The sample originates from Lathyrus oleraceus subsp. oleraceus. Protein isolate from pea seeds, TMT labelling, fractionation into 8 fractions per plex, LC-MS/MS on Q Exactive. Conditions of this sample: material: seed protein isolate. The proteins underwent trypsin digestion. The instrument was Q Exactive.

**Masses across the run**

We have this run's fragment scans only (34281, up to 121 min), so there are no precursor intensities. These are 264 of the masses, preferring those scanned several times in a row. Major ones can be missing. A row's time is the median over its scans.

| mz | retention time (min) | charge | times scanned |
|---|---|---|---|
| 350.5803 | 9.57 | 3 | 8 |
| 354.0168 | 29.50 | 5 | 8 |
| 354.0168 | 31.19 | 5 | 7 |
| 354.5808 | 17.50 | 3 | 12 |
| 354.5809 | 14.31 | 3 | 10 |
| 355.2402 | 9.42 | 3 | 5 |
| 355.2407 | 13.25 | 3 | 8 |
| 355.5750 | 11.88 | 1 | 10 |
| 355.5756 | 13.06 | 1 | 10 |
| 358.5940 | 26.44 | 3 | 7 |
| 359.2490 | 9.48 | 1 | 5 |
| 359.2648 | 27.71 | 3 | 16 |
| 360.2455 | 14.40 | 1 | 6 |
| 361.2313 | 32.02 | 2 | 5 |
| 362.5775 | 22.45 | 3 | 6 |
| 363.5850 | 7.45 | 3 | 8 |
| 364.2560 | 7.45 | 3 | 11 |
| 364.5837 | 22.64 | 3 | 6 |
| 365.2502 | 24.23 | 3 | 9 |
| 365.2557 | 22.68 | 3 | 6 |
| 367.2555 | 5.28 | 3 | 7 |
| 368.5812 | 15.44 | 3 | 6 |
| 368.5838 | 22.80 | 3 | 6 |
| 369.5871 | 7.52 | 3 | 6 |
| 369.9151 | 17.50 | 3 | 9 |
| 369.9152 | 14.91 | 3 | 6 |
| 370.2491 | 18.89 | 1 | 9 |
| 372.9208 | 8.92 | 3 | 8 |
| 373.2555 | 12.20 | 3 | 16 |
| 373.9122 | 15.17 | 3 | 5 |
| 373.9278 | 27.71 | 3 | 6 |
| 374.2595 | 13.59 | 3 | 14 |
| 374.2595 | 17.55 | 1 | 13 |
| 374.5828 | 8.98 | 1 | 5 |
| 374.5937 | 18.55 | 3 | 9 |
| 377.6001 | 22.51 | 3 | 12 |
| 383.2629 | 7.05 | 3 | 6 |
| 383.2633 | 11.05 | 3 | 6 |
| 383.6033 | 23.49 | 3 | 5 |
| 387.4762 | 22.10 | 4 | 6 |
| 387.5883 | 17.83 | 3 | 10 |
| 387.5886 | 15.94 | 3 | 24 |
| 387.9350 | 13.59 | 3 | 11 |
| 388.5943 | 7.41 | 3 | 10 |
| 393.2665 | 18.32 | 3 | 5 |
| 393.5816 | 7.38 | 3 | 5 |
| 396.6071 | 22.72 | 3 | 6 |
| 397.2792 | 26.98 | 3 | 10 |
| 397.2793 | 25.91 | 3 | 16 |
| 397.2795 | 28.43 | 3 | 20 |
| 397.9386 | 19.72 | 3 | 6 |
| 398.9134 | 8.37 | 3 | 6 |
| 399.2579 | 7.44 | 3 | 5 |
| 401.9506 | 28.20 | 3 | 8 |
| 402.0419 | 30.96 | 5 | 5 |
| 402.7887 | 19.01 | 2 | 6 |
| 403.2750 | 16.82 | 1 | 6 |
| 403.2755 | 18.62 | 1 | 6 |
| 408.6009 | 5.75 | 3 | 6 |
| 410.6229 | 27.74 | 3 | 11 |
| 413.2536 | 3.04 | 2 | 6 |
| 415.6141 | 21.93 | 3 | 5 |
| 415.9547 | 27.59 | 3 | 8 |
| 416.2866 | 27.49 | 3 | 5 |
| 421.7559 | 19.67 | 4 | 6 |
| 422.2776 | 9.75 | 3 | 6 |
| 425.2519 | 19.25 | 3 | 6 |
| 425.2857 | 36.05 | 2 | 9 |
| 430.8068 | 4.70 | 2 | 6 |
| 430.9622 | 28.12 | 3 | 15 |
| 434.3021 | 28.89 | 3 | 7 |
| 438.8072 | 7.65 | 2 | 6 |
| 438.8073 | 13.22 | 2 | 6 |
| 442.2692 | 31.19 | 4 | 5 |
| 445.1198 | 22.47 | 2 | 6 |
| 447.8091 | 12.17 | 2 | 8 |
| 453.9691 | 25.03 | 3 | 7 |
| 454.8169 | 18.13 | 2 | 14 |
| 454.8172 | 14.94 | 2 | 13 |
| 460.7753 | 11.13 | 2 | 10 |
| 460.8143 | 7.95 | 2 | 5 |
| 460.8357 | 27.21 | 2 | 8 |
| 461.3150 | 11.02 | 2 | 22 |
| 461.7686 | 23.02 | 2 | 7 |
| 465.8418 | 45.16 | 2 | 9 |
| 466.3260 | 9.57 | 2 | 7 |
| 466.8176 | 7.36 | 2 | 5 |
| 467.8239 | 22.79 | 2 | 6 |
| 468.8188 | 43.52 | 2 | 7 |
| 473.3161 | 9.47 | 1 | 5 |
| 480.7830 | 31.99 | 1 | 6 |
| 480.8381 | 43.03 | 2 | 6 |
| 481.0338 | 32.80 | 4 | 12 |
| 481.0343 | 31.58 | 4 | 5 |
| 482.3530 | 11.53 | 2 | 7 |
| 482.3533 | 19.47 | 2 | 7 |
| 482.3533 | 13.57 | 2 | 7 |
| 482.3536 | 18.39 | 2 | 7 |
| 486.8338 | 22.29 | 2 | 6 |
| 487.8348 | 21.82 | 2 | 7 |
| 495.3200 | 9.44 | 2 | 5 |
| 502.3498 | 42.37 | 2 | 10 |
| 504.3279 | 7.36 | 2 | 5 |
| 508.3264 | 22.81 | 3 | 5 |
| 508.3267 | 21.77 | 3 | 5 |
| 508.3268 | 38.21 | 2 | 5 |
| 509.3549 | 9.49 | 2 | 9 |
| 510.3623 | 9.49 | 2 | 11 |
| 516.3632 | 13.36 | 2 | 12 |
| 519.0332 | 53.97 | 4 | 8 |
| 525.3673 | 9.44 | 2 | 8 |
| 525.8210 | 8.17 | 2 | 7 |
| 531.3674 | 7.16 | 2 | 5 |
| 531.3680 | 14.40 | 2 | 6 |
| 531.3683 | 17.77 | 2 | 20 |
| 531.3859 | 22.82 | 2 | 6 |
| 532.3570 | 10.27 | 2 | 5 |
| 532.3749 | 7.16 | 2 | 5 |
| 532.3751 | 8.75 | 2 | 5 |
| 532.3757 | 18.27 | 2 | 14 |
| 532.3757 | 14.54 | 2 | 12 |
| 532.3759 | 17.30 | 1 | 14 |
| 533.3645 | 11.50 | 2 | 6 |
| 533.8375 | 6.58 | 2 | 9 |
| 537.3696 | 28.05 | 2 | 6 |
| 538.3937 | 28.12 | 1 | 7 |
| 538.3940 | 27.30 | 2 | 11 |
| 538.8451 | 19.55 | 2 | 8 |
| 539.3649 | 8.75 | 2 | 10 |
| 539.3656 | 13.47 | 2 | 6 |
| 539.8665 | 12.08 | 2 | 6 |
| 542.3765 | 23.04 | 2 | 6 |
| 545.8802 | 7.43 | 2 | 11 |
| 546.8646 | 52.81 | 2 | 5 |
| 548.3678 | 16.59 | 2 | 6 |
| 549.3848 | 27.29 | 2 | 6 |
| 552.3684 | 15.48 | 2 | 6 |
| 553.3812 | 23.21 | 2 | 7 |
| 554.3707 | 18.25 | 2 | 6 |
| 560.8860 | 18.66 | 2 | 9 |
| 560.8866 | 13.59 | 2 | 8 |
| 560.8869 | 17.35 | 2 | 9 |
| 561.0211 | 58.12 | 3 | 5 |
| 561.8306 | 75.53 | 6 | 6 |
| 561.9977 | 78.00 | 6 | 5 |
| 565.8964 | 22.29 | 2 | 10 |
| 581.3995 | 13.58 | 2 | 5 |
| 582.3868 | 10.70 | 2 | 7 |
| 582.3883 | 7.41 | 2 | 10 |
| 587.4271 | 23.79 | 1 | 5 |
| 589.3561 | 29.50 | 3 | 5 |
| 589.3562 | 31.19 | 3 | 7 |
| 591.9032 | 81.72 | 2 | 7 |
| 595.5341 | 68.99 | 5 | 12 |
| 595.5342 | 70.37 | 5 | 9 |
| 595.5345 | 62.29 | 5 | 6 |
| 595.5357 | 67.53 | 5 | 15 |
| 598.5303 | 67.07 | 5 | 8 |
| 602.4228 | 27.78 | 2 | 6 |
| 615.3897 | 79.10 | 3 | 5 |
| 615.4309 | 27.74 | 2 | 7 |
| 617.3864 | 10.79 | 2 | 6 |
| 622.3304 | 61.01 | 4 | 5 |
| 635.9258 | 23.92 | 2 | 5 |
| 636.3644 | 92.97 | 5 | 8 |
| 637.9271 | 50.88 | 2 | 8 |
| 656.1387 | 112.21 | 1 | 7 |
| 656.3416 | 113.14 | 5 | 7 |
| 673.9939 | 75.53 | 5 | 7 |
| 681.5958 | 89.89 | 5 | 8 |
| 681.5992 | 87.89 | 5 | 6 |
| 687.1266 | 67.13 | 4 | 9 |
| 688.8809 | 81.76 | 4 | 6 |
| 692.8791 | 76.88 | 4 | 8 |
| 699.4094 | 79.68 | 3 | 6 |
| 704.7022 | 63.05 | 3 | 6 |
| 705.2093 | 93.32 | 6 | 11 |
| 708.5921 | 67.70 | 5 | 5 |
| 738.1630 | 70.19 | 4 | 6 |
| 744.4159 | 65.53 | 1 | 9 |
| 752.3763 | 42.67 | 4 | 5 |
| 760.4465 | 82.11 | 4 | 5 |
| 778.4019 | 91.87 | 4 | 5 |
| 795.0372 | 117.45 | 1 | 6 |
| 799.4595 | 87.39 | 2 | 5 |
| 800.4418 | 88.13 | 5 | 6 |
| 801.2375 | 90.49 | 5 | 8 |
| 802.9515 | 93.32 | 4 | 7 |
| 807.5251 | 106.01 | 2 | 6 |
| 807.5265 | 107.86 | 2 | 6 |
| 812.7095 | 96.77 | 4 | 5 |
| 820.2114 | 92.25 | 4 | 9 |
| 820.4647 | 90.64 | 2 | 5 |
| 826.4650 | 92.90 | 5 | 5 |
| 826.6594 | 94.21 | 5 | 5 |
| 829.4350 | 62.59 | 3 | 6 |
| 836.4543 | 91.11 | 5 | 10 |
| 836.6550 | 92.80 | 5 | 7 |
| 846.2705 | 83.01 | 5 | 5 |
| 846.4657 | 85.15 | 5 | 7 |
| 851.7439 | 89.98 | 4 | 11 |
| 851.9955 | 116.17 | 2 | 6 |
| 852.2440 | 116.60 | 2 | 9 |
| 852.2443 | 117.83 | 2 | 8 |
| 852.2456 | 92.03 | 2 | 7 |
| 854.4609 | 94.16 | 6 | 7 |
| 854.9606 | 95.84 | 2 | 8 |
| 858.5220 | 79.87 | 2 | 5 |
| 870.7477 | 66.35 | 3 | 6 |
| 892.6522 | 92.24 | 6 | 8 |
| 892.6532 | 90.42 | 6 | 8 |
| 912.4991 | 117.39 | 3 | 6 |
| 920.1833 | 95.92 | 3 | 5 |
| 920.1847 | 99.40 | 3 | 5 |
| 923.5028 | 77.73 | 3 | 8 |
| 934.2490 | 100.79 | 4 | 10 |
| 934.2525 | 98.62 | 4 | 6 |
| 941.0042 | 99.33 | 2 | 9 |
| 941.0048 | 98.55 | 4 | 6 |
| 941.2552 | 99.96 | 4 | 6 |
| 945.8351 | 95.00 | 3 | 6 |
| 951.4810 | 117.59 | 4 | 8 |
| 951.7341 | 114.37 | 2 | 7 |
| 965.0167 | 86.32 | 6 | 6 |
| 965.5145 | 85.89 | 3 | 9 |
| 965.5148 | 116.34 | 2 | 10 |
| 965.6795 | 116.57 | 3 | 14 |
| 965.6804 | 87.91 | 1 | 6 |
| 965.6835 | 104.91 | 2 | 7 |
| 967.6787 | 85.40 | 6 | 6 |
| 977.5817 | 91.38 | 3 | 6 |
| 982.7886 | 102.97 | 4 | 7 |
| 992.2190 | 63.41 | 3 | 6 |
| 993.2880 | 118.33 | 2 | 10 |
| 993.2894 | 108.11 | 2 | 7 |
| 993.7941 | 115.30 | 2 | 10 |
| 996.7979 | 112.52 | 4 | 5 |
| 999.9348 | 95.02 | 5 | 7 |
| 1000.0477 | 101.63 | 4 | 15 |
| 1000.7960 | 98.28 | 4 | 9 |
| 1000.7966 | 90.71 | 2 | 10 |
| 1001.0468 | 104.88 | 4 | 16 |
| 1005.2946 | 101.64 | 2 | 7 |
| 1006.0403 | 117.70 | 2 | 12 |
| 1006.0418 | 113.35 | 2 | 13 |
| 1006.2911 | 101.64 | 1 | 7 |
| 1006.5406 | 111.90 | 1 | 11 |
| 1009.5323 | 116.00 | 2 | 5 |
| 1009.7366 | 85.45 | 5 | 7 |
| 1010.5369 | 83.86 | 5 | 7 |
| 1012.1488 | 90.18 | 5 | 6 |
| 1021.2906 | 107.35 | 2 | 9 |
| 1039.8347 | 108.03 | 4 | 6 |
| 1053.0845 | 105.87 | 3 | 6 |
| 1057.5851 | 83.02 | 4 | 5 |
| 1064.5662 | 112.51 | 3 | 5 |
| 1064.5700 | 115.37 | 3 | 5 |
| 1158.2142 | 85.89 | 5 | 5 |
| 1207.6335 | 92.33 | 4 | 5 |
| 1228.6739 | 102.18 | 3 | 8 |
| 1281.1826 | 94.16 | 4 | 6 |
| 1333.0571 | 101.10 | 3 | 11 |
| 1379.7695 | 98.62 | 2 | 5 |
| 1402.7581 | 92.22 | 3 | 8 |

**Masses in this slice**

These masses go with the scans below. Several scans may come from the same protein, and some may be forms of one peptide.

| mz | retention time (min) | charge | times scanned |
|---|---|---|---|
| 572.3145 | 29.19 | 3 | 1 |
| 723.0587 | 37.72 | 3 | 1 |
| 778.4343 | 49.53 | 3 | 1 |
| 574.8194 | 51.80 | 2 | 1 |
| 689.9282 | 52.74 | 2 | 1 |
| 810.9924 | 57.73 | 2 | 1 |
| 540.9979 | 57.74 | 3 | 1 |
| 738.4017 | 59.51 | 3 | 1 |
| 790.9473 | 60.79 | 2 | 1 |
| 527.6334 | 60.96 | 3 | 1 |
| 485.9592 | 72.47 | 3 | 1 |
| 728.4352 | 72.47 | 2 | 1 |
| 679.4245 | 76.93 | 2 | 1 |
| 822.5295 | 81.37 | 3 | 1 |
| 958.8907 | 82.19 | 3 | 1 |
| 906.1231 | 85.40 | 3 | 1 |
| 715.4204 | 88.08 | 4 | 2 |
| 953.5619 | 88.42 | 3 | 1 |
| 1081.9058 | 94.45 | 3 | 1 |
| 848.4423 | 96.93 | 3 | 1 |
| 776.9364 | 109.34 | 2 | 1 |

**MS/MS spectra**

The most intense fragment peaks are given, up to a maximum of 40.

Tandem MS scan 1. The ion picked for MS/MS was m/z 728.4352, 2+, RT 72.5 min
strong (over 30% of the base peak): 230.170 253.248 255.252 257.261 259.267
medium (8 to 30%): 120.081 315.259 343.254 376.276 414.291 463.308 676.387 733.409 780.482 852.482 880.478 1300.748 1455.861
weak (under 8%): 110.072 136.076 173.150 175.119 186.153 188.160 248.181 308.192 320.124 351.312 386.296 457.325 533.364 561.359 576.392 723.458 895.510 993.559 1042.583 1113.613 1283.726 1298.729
Peak labels: [(376.276, "y1+ +K[TMT6plex]"), (463.308, "y2+ +S"), (576.392, "y3+ +L"), (723.458, "y4+ +F"), (780.482, "y5+ +G"), (895.510, "y6+ +D"), (1042.583, "y7+ +F"), (1113.613, "y8+ +A"), (343.254, "b1+ +[TMT6plex]-L"), (414.291, "b2+ +A"), (561.359, "b3+ +F"), (676.387, "b4+ +D"), (733.409, "b5+ +G"), (880.478, "b6+ +F"), (993.559, "b7+ +L"), (315.259, "a1+"), (386.296, "a2+"), (533.364, "a3+"), (852.482, "a6+"), (1455.861, "p+"), (320.124, "int(FDG)"), (120.081, "Imm-F"), (230.170, "cleaved tag")]
Top hit: [TMT6plex]-LAFDGFLSK[TMT6plex]
Reliability: firm

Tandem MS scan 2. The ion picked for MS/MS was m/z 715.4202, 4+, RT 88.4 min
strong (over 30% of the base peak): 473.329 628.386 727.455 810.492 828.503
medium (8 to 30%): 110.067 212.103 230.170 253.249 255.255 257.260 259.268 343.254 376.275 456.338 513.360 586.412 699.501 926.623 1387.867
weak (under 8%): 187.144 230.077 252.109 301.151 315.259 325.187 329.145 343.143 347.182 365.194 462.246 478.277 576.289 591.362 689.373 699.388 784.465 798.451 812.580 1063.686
Peak labels: [(376.275, "y1+ +K[TMT6plex]"), (473.329, "y2+ +P"), (586.412, "y3+ +L"), (699.501, "y4+ +L"), (812.580, "y5+ +L"), (926.623, "y6+ +N"), (1063.686, "y7+ +H"), (1387.867, "y10+ +PNI"), (343.254, "b1+ +[TMT6plex]-L"), (456.338, "b2+ +L"), (513.360, "b3+ +G"), (628.386, "b4+ +D"), (727.455, "b5+ +V"), (828.503, "b6+ +T"), (810.492, "b6-H2O+"), (315.259, "a1+"), (212.103, "int(PN)"), (230.077, "int(DGG)"), (252.109, "int(HN)"), (325.187, "int(PNI)"), (329.145, "int(DGGV)"), (343.143, "int(MPN)"), (365.194, "int(NIH)"), (462.246, "int(PNIH)"), (478.277, "int(IHNL)"), (576.289, "int(PNIHN)"), (689.373, "int(PNIHNL)"), (230.170, "cleaved tag")]
Top hit: [TMT6plex]-LLGDVTIADGGVMPNIHNLLLPK[TMT6plex]
Reliability: firm

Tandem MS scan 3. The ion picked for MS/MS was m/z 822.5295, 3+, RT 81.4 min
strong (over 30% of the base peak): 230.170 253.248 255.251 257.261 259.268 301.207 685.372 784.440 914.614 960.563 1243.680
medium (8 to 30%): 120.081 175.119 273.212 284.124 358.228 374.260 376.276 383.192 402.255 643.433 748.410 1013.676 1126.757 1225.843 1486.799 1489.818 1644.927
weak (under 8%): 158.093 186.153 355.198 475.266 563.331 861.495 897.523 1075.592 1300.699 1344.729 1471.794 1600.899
Peak labels: [(376.276, "y1+ +K[TMT6plex]"), (643.433, "y4+ +PGI"), (914.614, "b4+"), (1013.676, "b5+ +V"), (1126.757, "b6+ +L"), (1225.843, "b7+ +V"), (230.170, "cleaved tag")]
Top hit: [TMT6plex]-K[TMT6plex]IVDVLVEQNIIPGIK[TMT6plex]
Reliability: good
Probably co-isolated: [TMT6plex]-ATPGEVLANAFGLR/2 at m/z 822.97, with y1+ 175.119, b2+ 402.255, y5+ 563.331, b5+ 685.372, y7+ 748.410, b6+ 784.440, y8+ 861.495, b7+ 897.523, y9+ 960.563, y12+ 1243.680, y13+ 1344.729

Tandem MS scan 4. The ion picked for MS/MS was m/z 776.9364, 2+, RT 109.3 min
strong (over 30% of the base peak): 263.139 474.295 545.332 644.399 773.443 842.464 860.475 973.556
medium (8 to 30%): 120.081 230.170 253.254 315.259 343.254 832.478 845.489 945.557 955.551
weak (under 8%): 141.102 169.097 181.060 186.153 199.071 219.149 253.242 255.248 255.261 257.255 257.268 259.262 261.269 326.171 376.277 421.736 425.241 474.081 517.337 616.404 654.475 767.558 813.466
Peak labels: [(263.139, "y2+ +PF"), (343.254, "b1+ +[TMT6plex]-L"), (474.295, "b2+ +M"), (545.332, "b3+ +A"), (644.399, "b4+ +V"), (773.443, "b5+ +E"), (860.475, "b6+ +S"), (973.556, "b7+ +L"), (842.464, "b6-H2O+"), (955.551, "b7-H2O+"), (315.259, "a1+"), (517.337, "a3+"), (616.404, "a4+"), (832.478, "a6+"), (141.102, "int(AP-CO)"), (169.097, "int(AP)"), (120.081, "Imm-F"), (230.170, "cleaved tag")]
Top hit: [TMT6plex]-LMAVESLVFAPF
Reliability: firm

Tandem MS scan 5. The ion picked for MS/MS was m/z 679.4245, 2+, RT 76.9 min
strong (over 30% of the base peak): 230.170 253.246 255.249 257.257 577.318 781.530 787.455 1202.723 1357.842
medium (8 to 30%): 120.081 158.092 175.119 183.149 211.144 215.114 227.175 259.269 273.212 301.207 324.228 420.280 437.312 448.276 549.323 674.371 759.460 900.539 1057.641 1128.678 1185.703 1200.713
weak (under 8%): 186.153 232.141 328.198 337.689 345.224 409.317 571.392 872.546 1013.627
Peak labels: [(175.119, "y1+ +R"), (232.141, "y2+ +G"), (345.224, "y3+ +L"), (571.392, "y5+ +LL"), (781.530, "y7+ +PI"), (1057.641, "y9+ +FE"), (301.207, "b1+ +[TMT6plex]-A"), (448.276, "b2+ +F"), (577.318, "b3+ +E"), (674.371, "b4+ +P"), (787.455, "b5+ +I"), (900.539, "b6+ +L"), (1013.627, "b7+ +L"), (158.092, "y1-NH3+"), (215.114, "y2-NH3+"), (328.198, "y3-NH3+"), (273.212, "a1+"), (420.280, "a2+"), (549.323, "a3+"), (759.460, "a5+"), (872.546, "a6+"), (1357.842, "p+"), (183.149, "int(PI-CO)"), (211.144, "int(PI)"), (227.175, "int(IL)"), (324.228, "int(PIL)"), (437.312, "int(PILL)"), (120.081, "Imm-F"), (230.170, "cleaved tag")]
Top hit: [TMT6plex]-AFEPILLLGR
Reliability: firm

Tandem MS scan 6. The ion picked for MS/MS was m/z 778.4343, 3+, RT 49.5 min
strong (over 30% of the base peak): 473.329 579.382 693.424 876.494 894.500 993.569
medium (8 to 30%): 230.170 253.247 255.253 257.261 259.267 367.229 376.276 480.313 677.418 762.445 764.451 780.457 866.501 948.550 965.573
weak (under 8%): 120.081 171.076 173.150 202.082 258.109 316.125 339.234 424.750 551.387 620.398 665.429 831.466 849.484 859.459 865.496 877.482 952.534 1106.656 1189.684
Peak labels: [(376.276, "y1+ +K[TMT6plex]"), (473.329, "y2+ +P"), (620.398, "y3+ +F"), (677.418, "y4+ +G"), (764.451, "y5+ +S"), (865.496, "y6+ +T"), (952.534, "y7+ +S"), (367.229, "b1+ +[TMT6plex]-H"), (480.313, "b2+ +L"), (579.382, "b3+ +V"), (693.424, "b4+ +N"), (780.457, "b5+ +S"), (894.500, "b6+ +N"), (993.569, "b7+ +V"), (1106.656, "b8+ +I"), (762.445, "b5-H2O+"), (876.494, "b6-H2O+"), (1189.684, "b9-H2O+"), (339.234, "a1+"), (551.387, "a3+"), (665.429, "a4+"), (866.501, "a6+"), (965.573, "a7+"), (202.082, "int(NS)"), (316.125, "int(NSN)"), (120.081, "Imm-F"), (230.170, "cleaved tag")]
Top hit: [TMT6plex]-HLVNSNVITSSSTSGFPK[TMT6plex]
Reliability: firm

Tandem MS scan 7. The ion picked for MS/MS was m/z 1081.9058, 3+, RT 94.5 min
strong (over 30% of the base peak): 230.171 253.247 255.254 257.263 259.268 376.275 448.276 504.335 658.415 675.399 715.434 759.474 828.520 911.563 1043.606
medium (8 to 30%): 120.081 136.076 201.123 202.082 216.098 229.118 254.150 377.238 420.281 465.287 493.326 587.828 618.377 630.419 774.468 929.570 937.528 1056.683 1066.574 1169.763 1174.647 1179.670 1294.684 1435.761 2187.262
Peak labels: [(376.275, "y1+ +K[TMT6plex]"), (504.335, "y3+ +GA"), (618.377, "y4+ +N"), (675.399, "y5+ +G"), (774.468, "y6+ +V"), (937.528, "y7+ +Y"), (1066.574, "y8+ +E"), (1294.684, "y10+ +DL"), (377.238, "b1+ +[TMT6plex]-F"), (448.276, "b2+ +A"), (658.415, "b4+ +PI"), (715.434, "b5+ +G"), (828.520, "b6+ +L"), (929.570, "b7+ +T"), (1043.606, "b8+ +N"), (1174.647, "b9+ +M"), (1435.761, "b11+ +FN"), (911.563, "b7-H2O+"), (420.281, "a2+"), (630.419, "a4+"), (201.123, "int(TV)"), (202.082, "int(NS)"), (216.098, "int(TN)"), (229.118, "int(ID)"), (120.081, "Imm-F"), (136.076, "Imm-Y"), (230.171, "cleaved tag")]
Top hit: [TMT6plex]-FAPIGLTNMFNSGGTVIDLEYVGNGAK[TMT6plex]
Reliability: firm

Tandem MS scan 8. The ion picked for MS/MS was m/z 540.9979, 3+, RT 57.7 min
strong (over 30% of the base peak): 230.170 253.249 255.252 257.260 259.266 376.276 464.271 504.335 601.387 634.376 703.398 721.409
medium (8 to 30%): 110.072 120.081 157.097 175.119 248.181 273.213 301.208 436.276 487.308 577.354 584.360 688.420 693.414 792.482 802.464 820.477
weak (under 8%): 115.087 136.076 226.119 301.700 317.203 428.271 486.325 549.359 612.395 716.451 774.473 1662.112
Peak labels: [(376.276, "y1+ +K[TMT6plex]"), (504.335, "y2+ +Q"), (601.387, "y3+ +P"), (688.420, "y4+ +S"), (301.208, "b1+ +[TMT6plex]-A"), (464.271, "b2+ +Y"), (577.354, "b3+ +L"), (634.376, "b4+ +G"), (721.409, "b5+ +S"), (820.477, "b6+ +V"), (486.325, "y2-H2O+"), (487.308, "y2-NH3+"), (584.360, "y3-NH3+"), (703.398, "b5-H2O+"), (802.464, "b6-H2O+"), (273.213, "a1+"), (436.276, "a2+"), (549.359, "a3+"), (693.414, "a5+"), (792.482, "a6+"), (226.119, "int(PQ)"), (136.076, "Imm-Y"), (230.170, "cleaved tag")]
Top hit: [TMT6plex]-AYLGSVLSPQK[TMT6plex]
Reliability: firm

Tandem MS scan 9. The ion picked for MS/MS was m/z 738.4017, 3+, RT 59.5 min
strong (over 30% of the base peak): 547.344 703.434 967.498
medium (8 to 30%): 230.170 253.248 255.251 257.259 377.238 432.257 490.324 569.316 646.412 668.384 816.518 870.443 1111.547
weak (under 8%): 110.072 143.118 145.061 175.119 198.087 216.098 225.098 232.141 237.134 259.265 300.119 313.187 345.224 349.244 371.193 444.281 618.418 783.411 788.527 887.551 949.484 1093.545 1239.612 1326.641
Peak labels: [(175.119, "y1+ +R"), (232.141, "y2+ +G"), (345.224, "y3+ +L"), (432.257, "y4+ +S"), (569.316, "y5+ +H"), (668.384, "y6+ +V"), (783.411, "y7+ +D"), (870.443, "y8+ +S"), (967.498, "y9+ +P"), (1111.547, "y11+ +GS"), (1239.612, "y13+ +GA"), (1326.641, "y14+ +S"), (377.238, "b1+ +[TMT6plex]-F"), (490.324, "b2+ +L"), (547.344, "b3+ +G"), (646.412, "b4+ +V"), (703.434, "b5+ +G"), (816.518, "b6+ +L"), (887.551, "b7+ +A"), (949.484, "y9-H2O+"), (1093.545, "y11-H2O+"), (349.244, "a1+"), (618.418, "a4+"), (788.527, "a6+"), (145.061, "int(SG)"), (198.087, "int(ASG-H2O)"), (216.098, "int(ASG)"), (225.098, "int(HS)"), (237.134, "int(VH)"), (300.119, "int(PSD)"), (110.072, "Imm-H"), (230.170, "cleaved tag")]
Top hit: [TMT6plex]-FLGVGLASGAGSPSDVHSLGR
Reliability: firm

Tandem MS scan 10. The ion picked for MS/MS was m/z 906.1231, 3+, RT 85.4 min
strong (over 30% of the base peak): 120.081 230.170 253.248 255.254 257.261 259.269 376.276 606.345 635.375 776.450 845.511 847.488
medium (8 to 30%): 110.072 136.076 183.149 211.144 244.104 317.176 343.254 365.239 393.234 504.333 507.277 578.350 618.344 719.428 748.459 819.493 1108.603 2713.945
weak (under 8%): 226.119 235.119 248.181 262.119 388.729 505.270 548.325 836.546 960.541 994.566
Peak labels: [(376.276, "y1+ +K[+229.1629]"), (504.333, "y2+ +Q"), (635.375, "y3+ +M"), (748.459, "y4+ +I"), (845.511, "y5+ +P"), (960.541, "y6+ +D"), (393.234, "b1+ +[+229.1629]-Y"), (507.277, "b3+ +GG"), (606.345, "b4+ +V"), (719.428, "b5+ +I"), (776.450, "b6+ +G"), (847.488, "b7+ +A"), (1108.603, "b9+ +FN"), (618.344, "y3-NH3+"), (365.239, "a1+"), (578.350, "a4+"), (819.493, "a7+"), (183.149, "int(PI-CO)"), (211.144, "int(PI)"), (262.119, "int(FN)"), (120.081, "Imm-F"), (136.076, "Imm-Y"), (230.170, "cleaved tag")]
Top hit: [+229.1629]-YGGVIGAFNC[+45.9877]QGAGWDPIMQK[+229.1629]
Reliability: good

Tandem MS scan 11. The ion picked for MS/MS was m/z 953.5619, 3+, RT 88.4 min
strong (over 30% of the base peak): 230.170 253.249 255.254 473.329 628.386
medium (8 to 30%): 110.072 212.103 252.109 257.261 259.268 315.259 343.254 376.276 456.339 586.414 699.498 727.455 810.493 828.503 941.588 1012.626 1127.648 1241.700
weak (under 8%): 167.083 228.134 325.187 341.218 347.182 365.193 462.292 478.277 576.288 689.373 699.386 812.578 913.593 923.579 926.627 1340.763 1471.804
Same neutral mass as scan 2, at another charge and at about the same time. Shared peaks include that scan's b5+, b6+, y1+, y2+, y3+, y4+, y5+ and y6+.
Peak labels: [(376.276, "y1+ +K[TMT6plex]"), (473.329, "y2+ +P"), (586.414, "y3+ +L"), (699.498, "y4+ +L"), (812.578, "y5+ +L"), (926.627, "y6+ +N"), (343.254, "b1+ +[TMT6plex]-L"), (456.339, "b2+ +L"), (628.386, "b4+ +GD"), (727.455, "b5+ +V"), (828.503, "b6+ +T"), (941.588, "b7+ +I"), (1012.626, "b8+ +A"), (1127.648, "b9+ +D"), (1241.700, "b11+ +GG"), (1340.763, "b12+ +V"), (1471.804, "b13+ +M"), (810.493, "b6-H2O+"), (923.579, "b7-H2O+"), (315.259, "a1+"), (913.593, "a7+"), (212.103, "int(PN)"), (228.134, "int(NI)"), (252.109, "int(HN)"), (325.187, "int(PNI)"), (341.218, "int(NLL)"), (365.193, "int(NIH)"), (478.277, "int(IHNL)"), (576.288, "int(PNIHN)"), (689.373, "int(PNIHNL)"), (110.072, "Imm-H"), (230.170, "cleaved tag")]
Top hit: [TMT6plex]-LLGDVTIADGGVMPNIHNLLLPK[TMT6plex]
Reliability: firm

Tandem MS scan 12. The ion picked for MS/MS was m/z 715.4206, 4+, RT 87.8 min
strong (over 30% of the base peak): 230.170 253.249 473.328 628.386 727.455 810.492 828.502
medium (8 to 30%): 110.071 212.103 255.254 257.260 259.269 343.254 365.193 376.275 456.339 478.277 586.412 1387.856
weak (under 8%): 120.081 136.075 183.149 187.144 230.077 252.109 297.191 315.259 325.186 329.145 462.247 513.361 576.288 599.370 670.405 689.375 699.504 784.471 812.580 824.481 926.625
Same precursor as scan 2. The peaks in common include scan 2's b5+, b6+, y1+, y2+, y3+, y5+, y6+ and y10+.
Peak labels: [(376.275, "y1+ +K[TMT6plex]"), (473.328, "y2+ +P"), (586.412, "y3+ +L"), (812.580, "y5+ +LL"), (926.625, "y6+ +N"), (1387.856, "y10+"), (343.254, "b1+ +[TMT6plex]-L"), (456.339, "b2+ +L"), (513.361, "b3+ +G"), (628.386, "b4+ +D"), (727.455, "b5+ +V"), (828.502, "b6+ +T"), (810.492, "b6-H2O+"), (315.259, "a1+"), (212.103, "int(PN)"), (230.077, "int(DGG)"), (252.109, "int(HN)"), (325.186, "int(PNI)"), (329.145, "int(DGGV)"), (365.193, "int(NIH)"), (462.247, "int(PNIH)"), (478.277, "int(IHNL)"), (576.288, "int(PNIHN)"), (689.375, "int(PNIHNL)"), (110.071, "Imm-H"), (230.170, "cleaved tag")]
Top hit: [TMT6plex]-LLGDVTIADGGVMPNIHNLLLPK[TMT6plex]
Reliability: firm

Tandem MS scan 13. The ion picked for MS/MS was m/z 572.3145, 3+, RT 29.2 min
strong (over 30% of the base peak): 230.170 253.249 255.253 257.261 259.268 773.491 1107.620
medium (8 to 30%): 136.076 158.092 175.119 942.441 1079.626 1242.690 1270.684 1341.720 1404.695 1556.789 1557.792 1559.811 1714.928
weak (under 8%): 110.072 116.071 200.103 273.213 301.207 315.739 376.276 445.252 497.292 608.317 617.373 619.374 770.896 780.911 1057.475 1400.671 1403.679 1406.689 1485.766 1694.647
Peak labels: [(175.119, "y1+ +R"), (445.252, "y4+ +AQA"), (608.317, "y5+ +Y"), (942.441, "y8+ +YGN"), (1057.475, "y9+ +D"), (301.207, "b1+ +[TMT6plex]-A"), (773.491, "b3+ +K[TMT6plex]D"), (497.292, "b5++ +YG"), (1107.620, "b6+ +N"), (1270.684, "b7+ +Y"), (1341.720, "b8+ +A"), (158.092, "y1-NH3+"), (273.213, "a1+"), (1079.626, "a6+"), (1242.690, "a7+"), (1714.928, "p+"), (136.076, "Imm-Y"), (230.170, "cleaved tag")]
Top hit: [TMT6plex]-AK[TMT6plex]DYGNYAQAR
Reliability: firm

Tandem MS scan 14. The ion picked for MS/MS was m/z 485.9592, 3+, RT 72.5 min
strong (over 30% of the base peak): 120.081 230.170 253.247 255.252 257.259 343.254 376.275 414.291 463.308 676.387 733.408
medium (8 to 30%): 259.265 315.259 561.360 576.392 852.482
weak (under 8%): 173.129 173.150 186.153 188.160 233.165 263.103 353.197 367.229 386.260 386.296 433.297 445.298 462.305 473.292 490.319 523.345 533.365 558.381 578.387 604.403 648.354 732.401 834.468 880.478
Same neutral mass as scan 1, in a different charge state and at about the same time. Recurring here: scan 1's b2+, b3+, b4+, b5+, b6+, y1+, y2+ and y3+.
Peak labels: [(376.275, "y1+ +K[TMT6plex]"), (463.308, "y2+ +S"), (576.392, "y3+ +L"), (343.254, "b1+ +[TMT6plex]-L"), (414.291, "b2+ +A"), (561.360, "b3+ +F"), (676.387, "b4+ +D"), (733.408, "b5+ +G"), (880.478, "b6+ +F"), (445.298, "y2-H2O+"), (558.381, "y3-H2O+"), (315.259, "a1+"), (386.296, "a2+"), (533.365, "a3+"), (852.482, "a6+"), (263.103, "int(FD)"), (120.081, "Imm-F"), (230.170, "cleaved tag")]
Top hit: [TMT6plex]-LAFDGFLSK[TMT6plex]
Reliability: firm

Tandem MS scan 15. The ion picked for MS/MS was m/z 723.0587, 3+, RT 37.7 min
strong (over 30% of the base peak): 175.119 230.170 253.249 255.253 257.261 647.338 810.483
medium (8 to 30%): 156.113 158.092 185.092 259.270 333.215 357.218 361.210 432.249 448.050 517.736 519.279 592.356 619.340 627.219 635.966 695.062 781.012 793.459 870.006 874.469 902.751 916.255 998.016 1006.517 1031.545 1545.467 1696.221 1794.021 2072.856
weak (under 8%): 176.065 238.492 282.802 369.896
Peak labels: [(175.119, "y1+ +R"), (357.218, "y6++"), (810.483, "y7+ +P"), (361.210, "b1+ +[TMT6plex]-M"), (432.249, "b2+ +A"), (519.279, "b3+ +S"), (647.338, "b4+ +Q"), (158.092, "y1-NH3+"), (793.459, "y7-NH3+"), (333.215, "a1+"), (619.340, "a4+"), (230.170, "cleaved tag")]
Top hit: [TMT6plex]-MASQPSANNARPPTVQIR
Reliability: good

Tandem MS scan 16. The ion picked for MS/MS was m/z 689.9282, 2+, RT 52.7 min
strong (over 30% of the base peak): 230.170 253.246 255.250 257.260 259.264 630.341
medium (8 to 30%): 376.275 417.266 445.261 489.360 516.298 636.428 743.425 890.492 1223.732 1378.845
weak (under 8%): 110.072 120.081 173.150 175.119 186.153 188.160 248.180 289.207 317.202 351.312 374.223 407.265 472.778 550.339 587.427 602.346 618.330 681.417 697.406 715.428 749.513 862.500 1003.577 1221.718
Peak labels: [(376.275, "y1+ +K[TMT6plex]"), (489.360, "y2+ +I"), (636.428, "y3+ +F"), (749.513, "y4+ +I"), (317.202, "b1+ +[TMT6plex]-S"), (374.223, "b2+ +G"), (445.261, "b3+ +A"), (516.298, "b4+ +A"), (630.341, "b5+ +N"), (743.425, "b6+ +I"), (890.492, "b7+ +F"), (1003.577, "b8+ +I"), (289.207, "a1+"), (417.266, "a3+"), (602.346, "a5+"), (715.428, "a6+"), (862.500, "a7+"), (681.417, "p-NH3++"), (1378.845, "p+"), (120.081, "Imm-F"), (230.170, "cleaved tag")]
Top hit: [TMT6plex]-SGAANIFIK[TMT6plex]
Reliability: firm

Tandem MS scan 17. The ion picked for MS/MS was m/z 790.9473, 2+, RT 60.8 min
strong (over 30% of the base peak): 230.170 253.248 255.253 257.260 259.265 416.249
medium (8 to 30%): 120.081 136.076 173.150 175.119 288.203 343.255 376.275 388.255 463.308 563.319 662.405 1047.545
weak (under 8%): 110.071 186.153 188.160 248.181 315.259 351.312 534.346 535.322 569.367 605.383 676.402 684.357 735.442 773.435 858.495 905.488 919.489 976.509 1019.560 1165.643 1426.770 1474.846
Peak labels: [(376.275, "y1+ +K[TMT6plex]"), (463.308, "y2+ +S"), (534.346, "y3+ +A"), (605.383, "y4+ +A"), (662.405, "y5+ +G"), (905.488, "y7+ +DQ"), (1165.643, "y9+ +FL"), (416.249, "b1+ +[TMT6plex]-W"), (563.319, "b2+ +F"), (676.402, "b3+ +L"), (919.489, "b5+ +DQ"), (976.509, "b6+ +G"), (1047.545, "b7+ +A"), (773.435, "y6-NH3+"), (388.255, "a1+"), (535.322, "a2+"), (120.081, "Imm-F"), (230.170, "cleaved tag")]
Top hit: [TMT6plex]-WFLDQGAASK[TMT6plex]
Reliability: firm

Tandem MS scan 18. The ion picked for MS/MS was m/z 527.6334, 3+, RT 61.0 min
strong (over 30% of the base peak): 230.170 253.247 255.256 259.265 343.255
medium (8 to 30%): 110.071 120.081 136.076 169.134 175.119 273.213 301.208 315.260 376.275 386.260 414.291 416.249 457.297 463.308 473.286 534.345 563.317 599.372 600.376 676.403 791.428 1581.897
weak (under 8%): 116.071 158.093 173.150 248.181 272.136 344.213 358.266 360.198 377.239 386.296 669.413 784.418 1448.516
The same neutral mass as scan 17, at another charge and at about the same time. Recurring here: that scan's b1+, b2+, b3+, y1+, y2+ and y3+.
Peak labels: [(376.275, "y1+ +K[TMT6plex]"), (463.308, "y2+ +S"), (534.345, "y3+ +A"), (416.249, "b1+ +[TMT6plex]-W"), (563.317, "b2+ +F"), (676.403, "b3+ +L"), (791.428, "b4+ +D"), (358.266, "y1-H2O+"), (120.081, "Imm-F"), (230.170, "cleaved tag")]
Top hit: [TMT6plex]-WFLDQGAASK[TMT6plex]
Reliability: firm

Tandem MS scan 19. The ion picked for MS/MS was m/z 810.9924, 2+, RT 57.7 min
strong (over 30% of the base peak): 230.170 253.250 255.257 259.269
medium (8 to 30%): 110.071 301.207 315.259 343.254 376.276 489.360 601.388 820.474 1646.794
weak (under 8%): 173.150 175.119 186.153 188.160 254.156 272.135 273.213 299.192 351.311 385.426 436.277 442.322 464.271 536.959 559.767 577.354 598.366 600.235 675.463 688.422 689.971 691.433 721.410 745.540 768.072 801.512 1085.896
Same neutral mass as scan 8, in a different charge state and at about the same time. The peaks in common include that scan's b1+, b2+, b3+, b5+, b6+, y1+, y3+ and y4+.
Peak labels: [(376.276, "y1+ +K[TMT6plex]"), (601.388, "y3+ +PQ"), (688.422, "y4+ +S"), (301.207, "b1+ +[TMT6plex]-A"), (464.271, "b2+ +Y"), (577.354, "b3+ +L"), (721.410, "b5+ +GS"), (820.474, "b6+ +V"), (273.213, "a1+"), (436.277, "a2+"), (230.170, "cleaved tag")]
Top hit: [TMT6plex]-AYLGSVLSPQK[TMT6plex]
Reliability: firm

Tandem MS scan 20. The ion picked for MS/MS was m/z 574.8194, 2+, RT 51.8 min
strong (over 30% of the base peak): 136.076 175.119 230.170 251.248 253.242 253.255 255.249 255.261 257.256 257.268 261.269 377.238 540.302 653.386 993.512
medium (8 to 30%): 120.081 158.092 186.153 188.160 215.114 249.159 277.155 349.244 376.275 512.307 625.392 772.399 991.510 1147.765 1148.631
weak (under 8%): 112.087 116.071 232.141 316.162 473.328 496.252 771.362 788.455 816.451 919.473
Peak labels: [(175.119, "y1+ +R"), (232.141, "y2+ +G"), (496.252, "y4+ +YT"), (772.399, "y6+ +YL"), (377.238, "b1+ +[TMT6plex]-F"), (540.302, "b2+ +Y"), (653.386, "b3+ +L"), (816.451, "b4+ +Y"), (158.092, "y1-NH3+"), (215.114, "y2-NH3+"), (316.162, "y3-NH3+"), (349.244, "a1+"), (512.307, "a2+"), (625.392, "a3+"), (788.455, "a4+"), (1148.631, "p+"), (112.087, "Imm-R-NH3"), (120.081, "Imm-F"), (136.076, "Imm-Y"), (230.170, "cleaved tag")]
Top hit: [TMT6plex]-FYLYTGR
Reliability: firm

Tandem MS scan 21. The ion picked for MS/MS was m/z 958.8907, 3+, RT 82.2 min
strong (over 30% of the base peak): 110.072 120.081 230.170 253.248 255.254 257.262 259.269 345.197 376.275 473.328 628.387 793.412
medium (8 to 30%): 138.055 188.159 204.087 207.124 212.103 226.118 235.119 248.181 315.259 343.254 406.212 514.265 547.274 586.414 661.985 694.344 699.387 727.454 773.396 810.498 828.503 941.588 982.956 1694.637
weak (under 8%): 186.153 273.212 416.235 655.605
Relative to scan 11, this peptide measures about 15.99 Da heavier. Shared peaks include scan 11's b1+, b4+, b5+, b6+, b7+, y1+, y2+ and y3+.
Peak labels: [(376.275, "y1+ +K[TMT6plex]"), (473.328, "y2+ +P"), (586.414, "y3+ +L"), (343.254, "b1+ +[TMT6plex]-L"), (628.387, "b4+ +LGD"), (727.454, "b5+ +V"), (828.503, "b6+ +T"), (941.588, "b7+ +I"), (810.498, "b6-H2O+"), (315.259, "a1+"), (110.072, "Imm-H"), (230.170, "cleaved tag")]
Top hit: [TMT6plex]-LLGDVTIADGGVM[Oxidation]PNIHNLLLPK[TMT6plex]
Reliability: good

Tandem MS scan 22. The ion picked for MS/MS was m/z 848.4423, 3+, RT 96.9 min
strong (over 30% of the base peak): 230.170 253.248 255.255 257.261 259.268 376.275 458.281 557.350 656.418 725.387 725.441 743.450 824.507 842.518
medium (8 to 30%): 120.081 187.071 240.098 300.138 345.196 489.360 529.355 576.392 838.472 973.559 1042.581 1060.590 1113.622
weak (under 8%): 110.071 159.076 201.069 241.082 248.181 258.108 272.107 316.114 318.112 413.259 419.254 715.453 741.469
Peak labels: [(376.275, "y1+ +K[+229.1629]"), (489.360, "y2+ +L"), (576.392, "y3+ +S"), (725.387, "y4+ +C[+45.9877]"), (838.472, "y5+ +I"), (345.196, "b1+ +[+229.1629]-D"), (458.281, "b2+ +L"), (557.350, "b3+ +V"), (656.418, "b4+ +V"), (743.450, "b5+ +S"), (842.518, "b6+ +V"), (973.559, "b7+ +M"), (1060.590, "b8+ +S"), (725.441, "b5-H2O+"), (824.507, "b6-H2O+"), (1042.581, "b8-H2O+"), (1113.622, "b9-H2O+"), (529.355, "a3+"), (715.453, "a5+"), (159.076, "int(SA)"), (187.071, "int(GE)"), (240.098, "int(EQ-H2O)"), (258.108, "int(EQ)"), (316.114, "int(GEE)"), (318.112, "int(MGE)"), (230.170, "cleaved tag")]
Top hit: [+229.1629]-DLVVSVMSAMGEEQIC[+45.9877]SLK[+229.1629]
Reliability: good

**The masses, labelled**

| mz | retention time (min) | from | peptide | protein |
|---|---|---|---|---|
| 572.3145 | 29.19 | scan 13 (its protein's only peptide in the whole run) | [TMT6plex]-AK[TMT6plex]DYGNYAQAR | Oleosin (A0A9D4WKG4) (rests on one peptide) |
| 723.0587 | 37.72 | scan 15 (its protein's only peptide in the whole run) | [TMT6plex]-MASQPSANNARPPTVQIR | Ras- protein RABD2a (A0A9D5AYG3) (rests on one peptide) |
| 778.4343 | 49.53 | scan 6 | [TMT6plex]-HLVNSNVITSSSTSGFPK[TMT6plex] | Probable 6-phosphogluconolactonase (A0A9D4WRB9) |
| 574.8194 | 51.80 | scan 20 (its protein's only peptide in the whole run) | [TMT6plex]-FYLYTGR | Tryptophan--tRNA ligase, cytoplasmic (A0A9D4XMT4) (rests on one peptide) |
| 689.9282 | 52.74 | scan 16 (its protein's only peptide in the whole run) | [TMT6plex]-SGAANIFIK[TMT6plex] | Polyadenylate-binding protein (A0A9D4WMI5) (rests on one peptide) |
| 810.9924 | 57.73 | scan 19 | [TMT6plex]-AYLGSVLSPQK[TMT6plex] | Pumilio 2 (A0A9D5A1C4) |
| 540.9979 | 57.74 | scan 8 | [TMT6plex]-AYLGSVLSPQK[TMT6plex] | Pumilio 2 (A0A9D5A1C4) |
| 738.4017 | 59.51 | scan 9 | [TMT6plex]-FLGVGLASGAGSPSDVHSLGR | Pumilio 2 (A0A9D5A1C4) |
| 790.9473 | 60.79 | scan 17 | [TMT6plex]-WFLDQGAASK[TMT6plex] | Probable 6-phosphogluconolactonase (A0A9D4WRB9) |
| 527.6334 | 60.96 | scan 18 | [TMT6plex]-WFLDQGAASK[TMT6plex] | Probable 6-phosphogluconolactonase (A0A9D4WRB9) |
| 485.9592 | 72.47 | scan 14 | [TMT6plex]-LAFDGFLSK[TMT6plex] | Probable 6-phosphogluconolactonase (A0A9D4WRB9) |
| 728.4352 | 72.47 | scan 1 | [TMT6plex]-LAFDGFLSK[TMT6plex] | Probable 6-phosphogluconolactonase (A0A9D4WRB9) |
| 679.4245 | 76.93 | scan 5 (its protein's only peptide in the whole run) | [TMT6plex]-AFEPILLLGR | 40S ribosomal protein S16 (A0A9D4VFD8) (rests on one peptide) |
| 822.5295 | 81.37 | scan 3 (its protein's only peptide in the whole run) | [TMT6plex]-K[TMT6plex]IVDVLVEQNIIPGIK[TMT6plex] | Fructose-bisphosphate aldolase 2, chloroplastic (Q01517) (rests on one peptide) |
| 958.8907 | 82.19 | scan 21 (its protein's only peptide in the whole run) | [TMT6plex]-LLGDVTIADGGVM[Oxidation]PNIHNLLLPK[TMT6plex] | Histone H2A (A0A9D4X312) (or a close relative) (rests on one peptide) |
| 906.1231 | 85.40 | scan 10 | [+229.1629]-YGGVIGAFNC[+45.9877]QGAGWDPIMQK[+229.1629] | STS1 |
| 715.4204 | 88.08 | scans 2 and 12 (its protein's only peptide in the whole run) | [TMT6plex]-LLGDVTIADGGVMPNIHNLLLPK[TMT6plex] | Histone H2A (A0A9D4X312) (or a close relative) (rests on one peptide) |
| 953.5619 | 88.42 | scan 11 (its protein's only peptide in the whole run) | [TMT6plex]-LLGDVTIADGGVMPNIHNLLLPK[TMT6plex] | Histone H2A (A0A9D4X312) (or a close relative) (rests on one peptide) |
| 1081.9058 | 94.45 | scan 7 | [TMT6plex]-FAPIGLTNMFNSGGTVIDLEYVGNGAK[TMT6plex] | STS1 |
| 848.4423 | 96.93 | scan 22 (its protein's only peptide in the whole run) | [+229.1629]-DLVVSVMSAMGEEQIC[+45.9877]SLK[+229.1629] | Eukaryotic translation initiation factor 5A (A0A9D4X4R1) (rests on one peptide) |
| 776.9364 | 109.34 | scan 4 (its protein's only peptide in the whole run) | [TMT6plex]-LMAVESLVFAPF | H(+)-exporting diphosphatase (A0A9D4X9E0) (rests on one peptide) |

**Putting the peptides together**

- Scans 1, 6, 14, 17 and 18: 3 peptides of Probable 6-phosphogluconolactonase (KIW84_052301, A0A9D4WRB9). These scans cover residues 146-154, 184-201 and 299-308 of its 309 residues.
- Scans 7 and 10: 2 peptides of Stachyose synthase (STS1, Q93XK2). These scans cover residues 667-687 and 770-796 of its 853 residues.
- Scans 8, 9 and 19: 2 peptides of Pumilio 2 (KIW84_075680, A0A9D5A1C4). These scans cover residues 509-529 and 588-598 of its 1036 residues.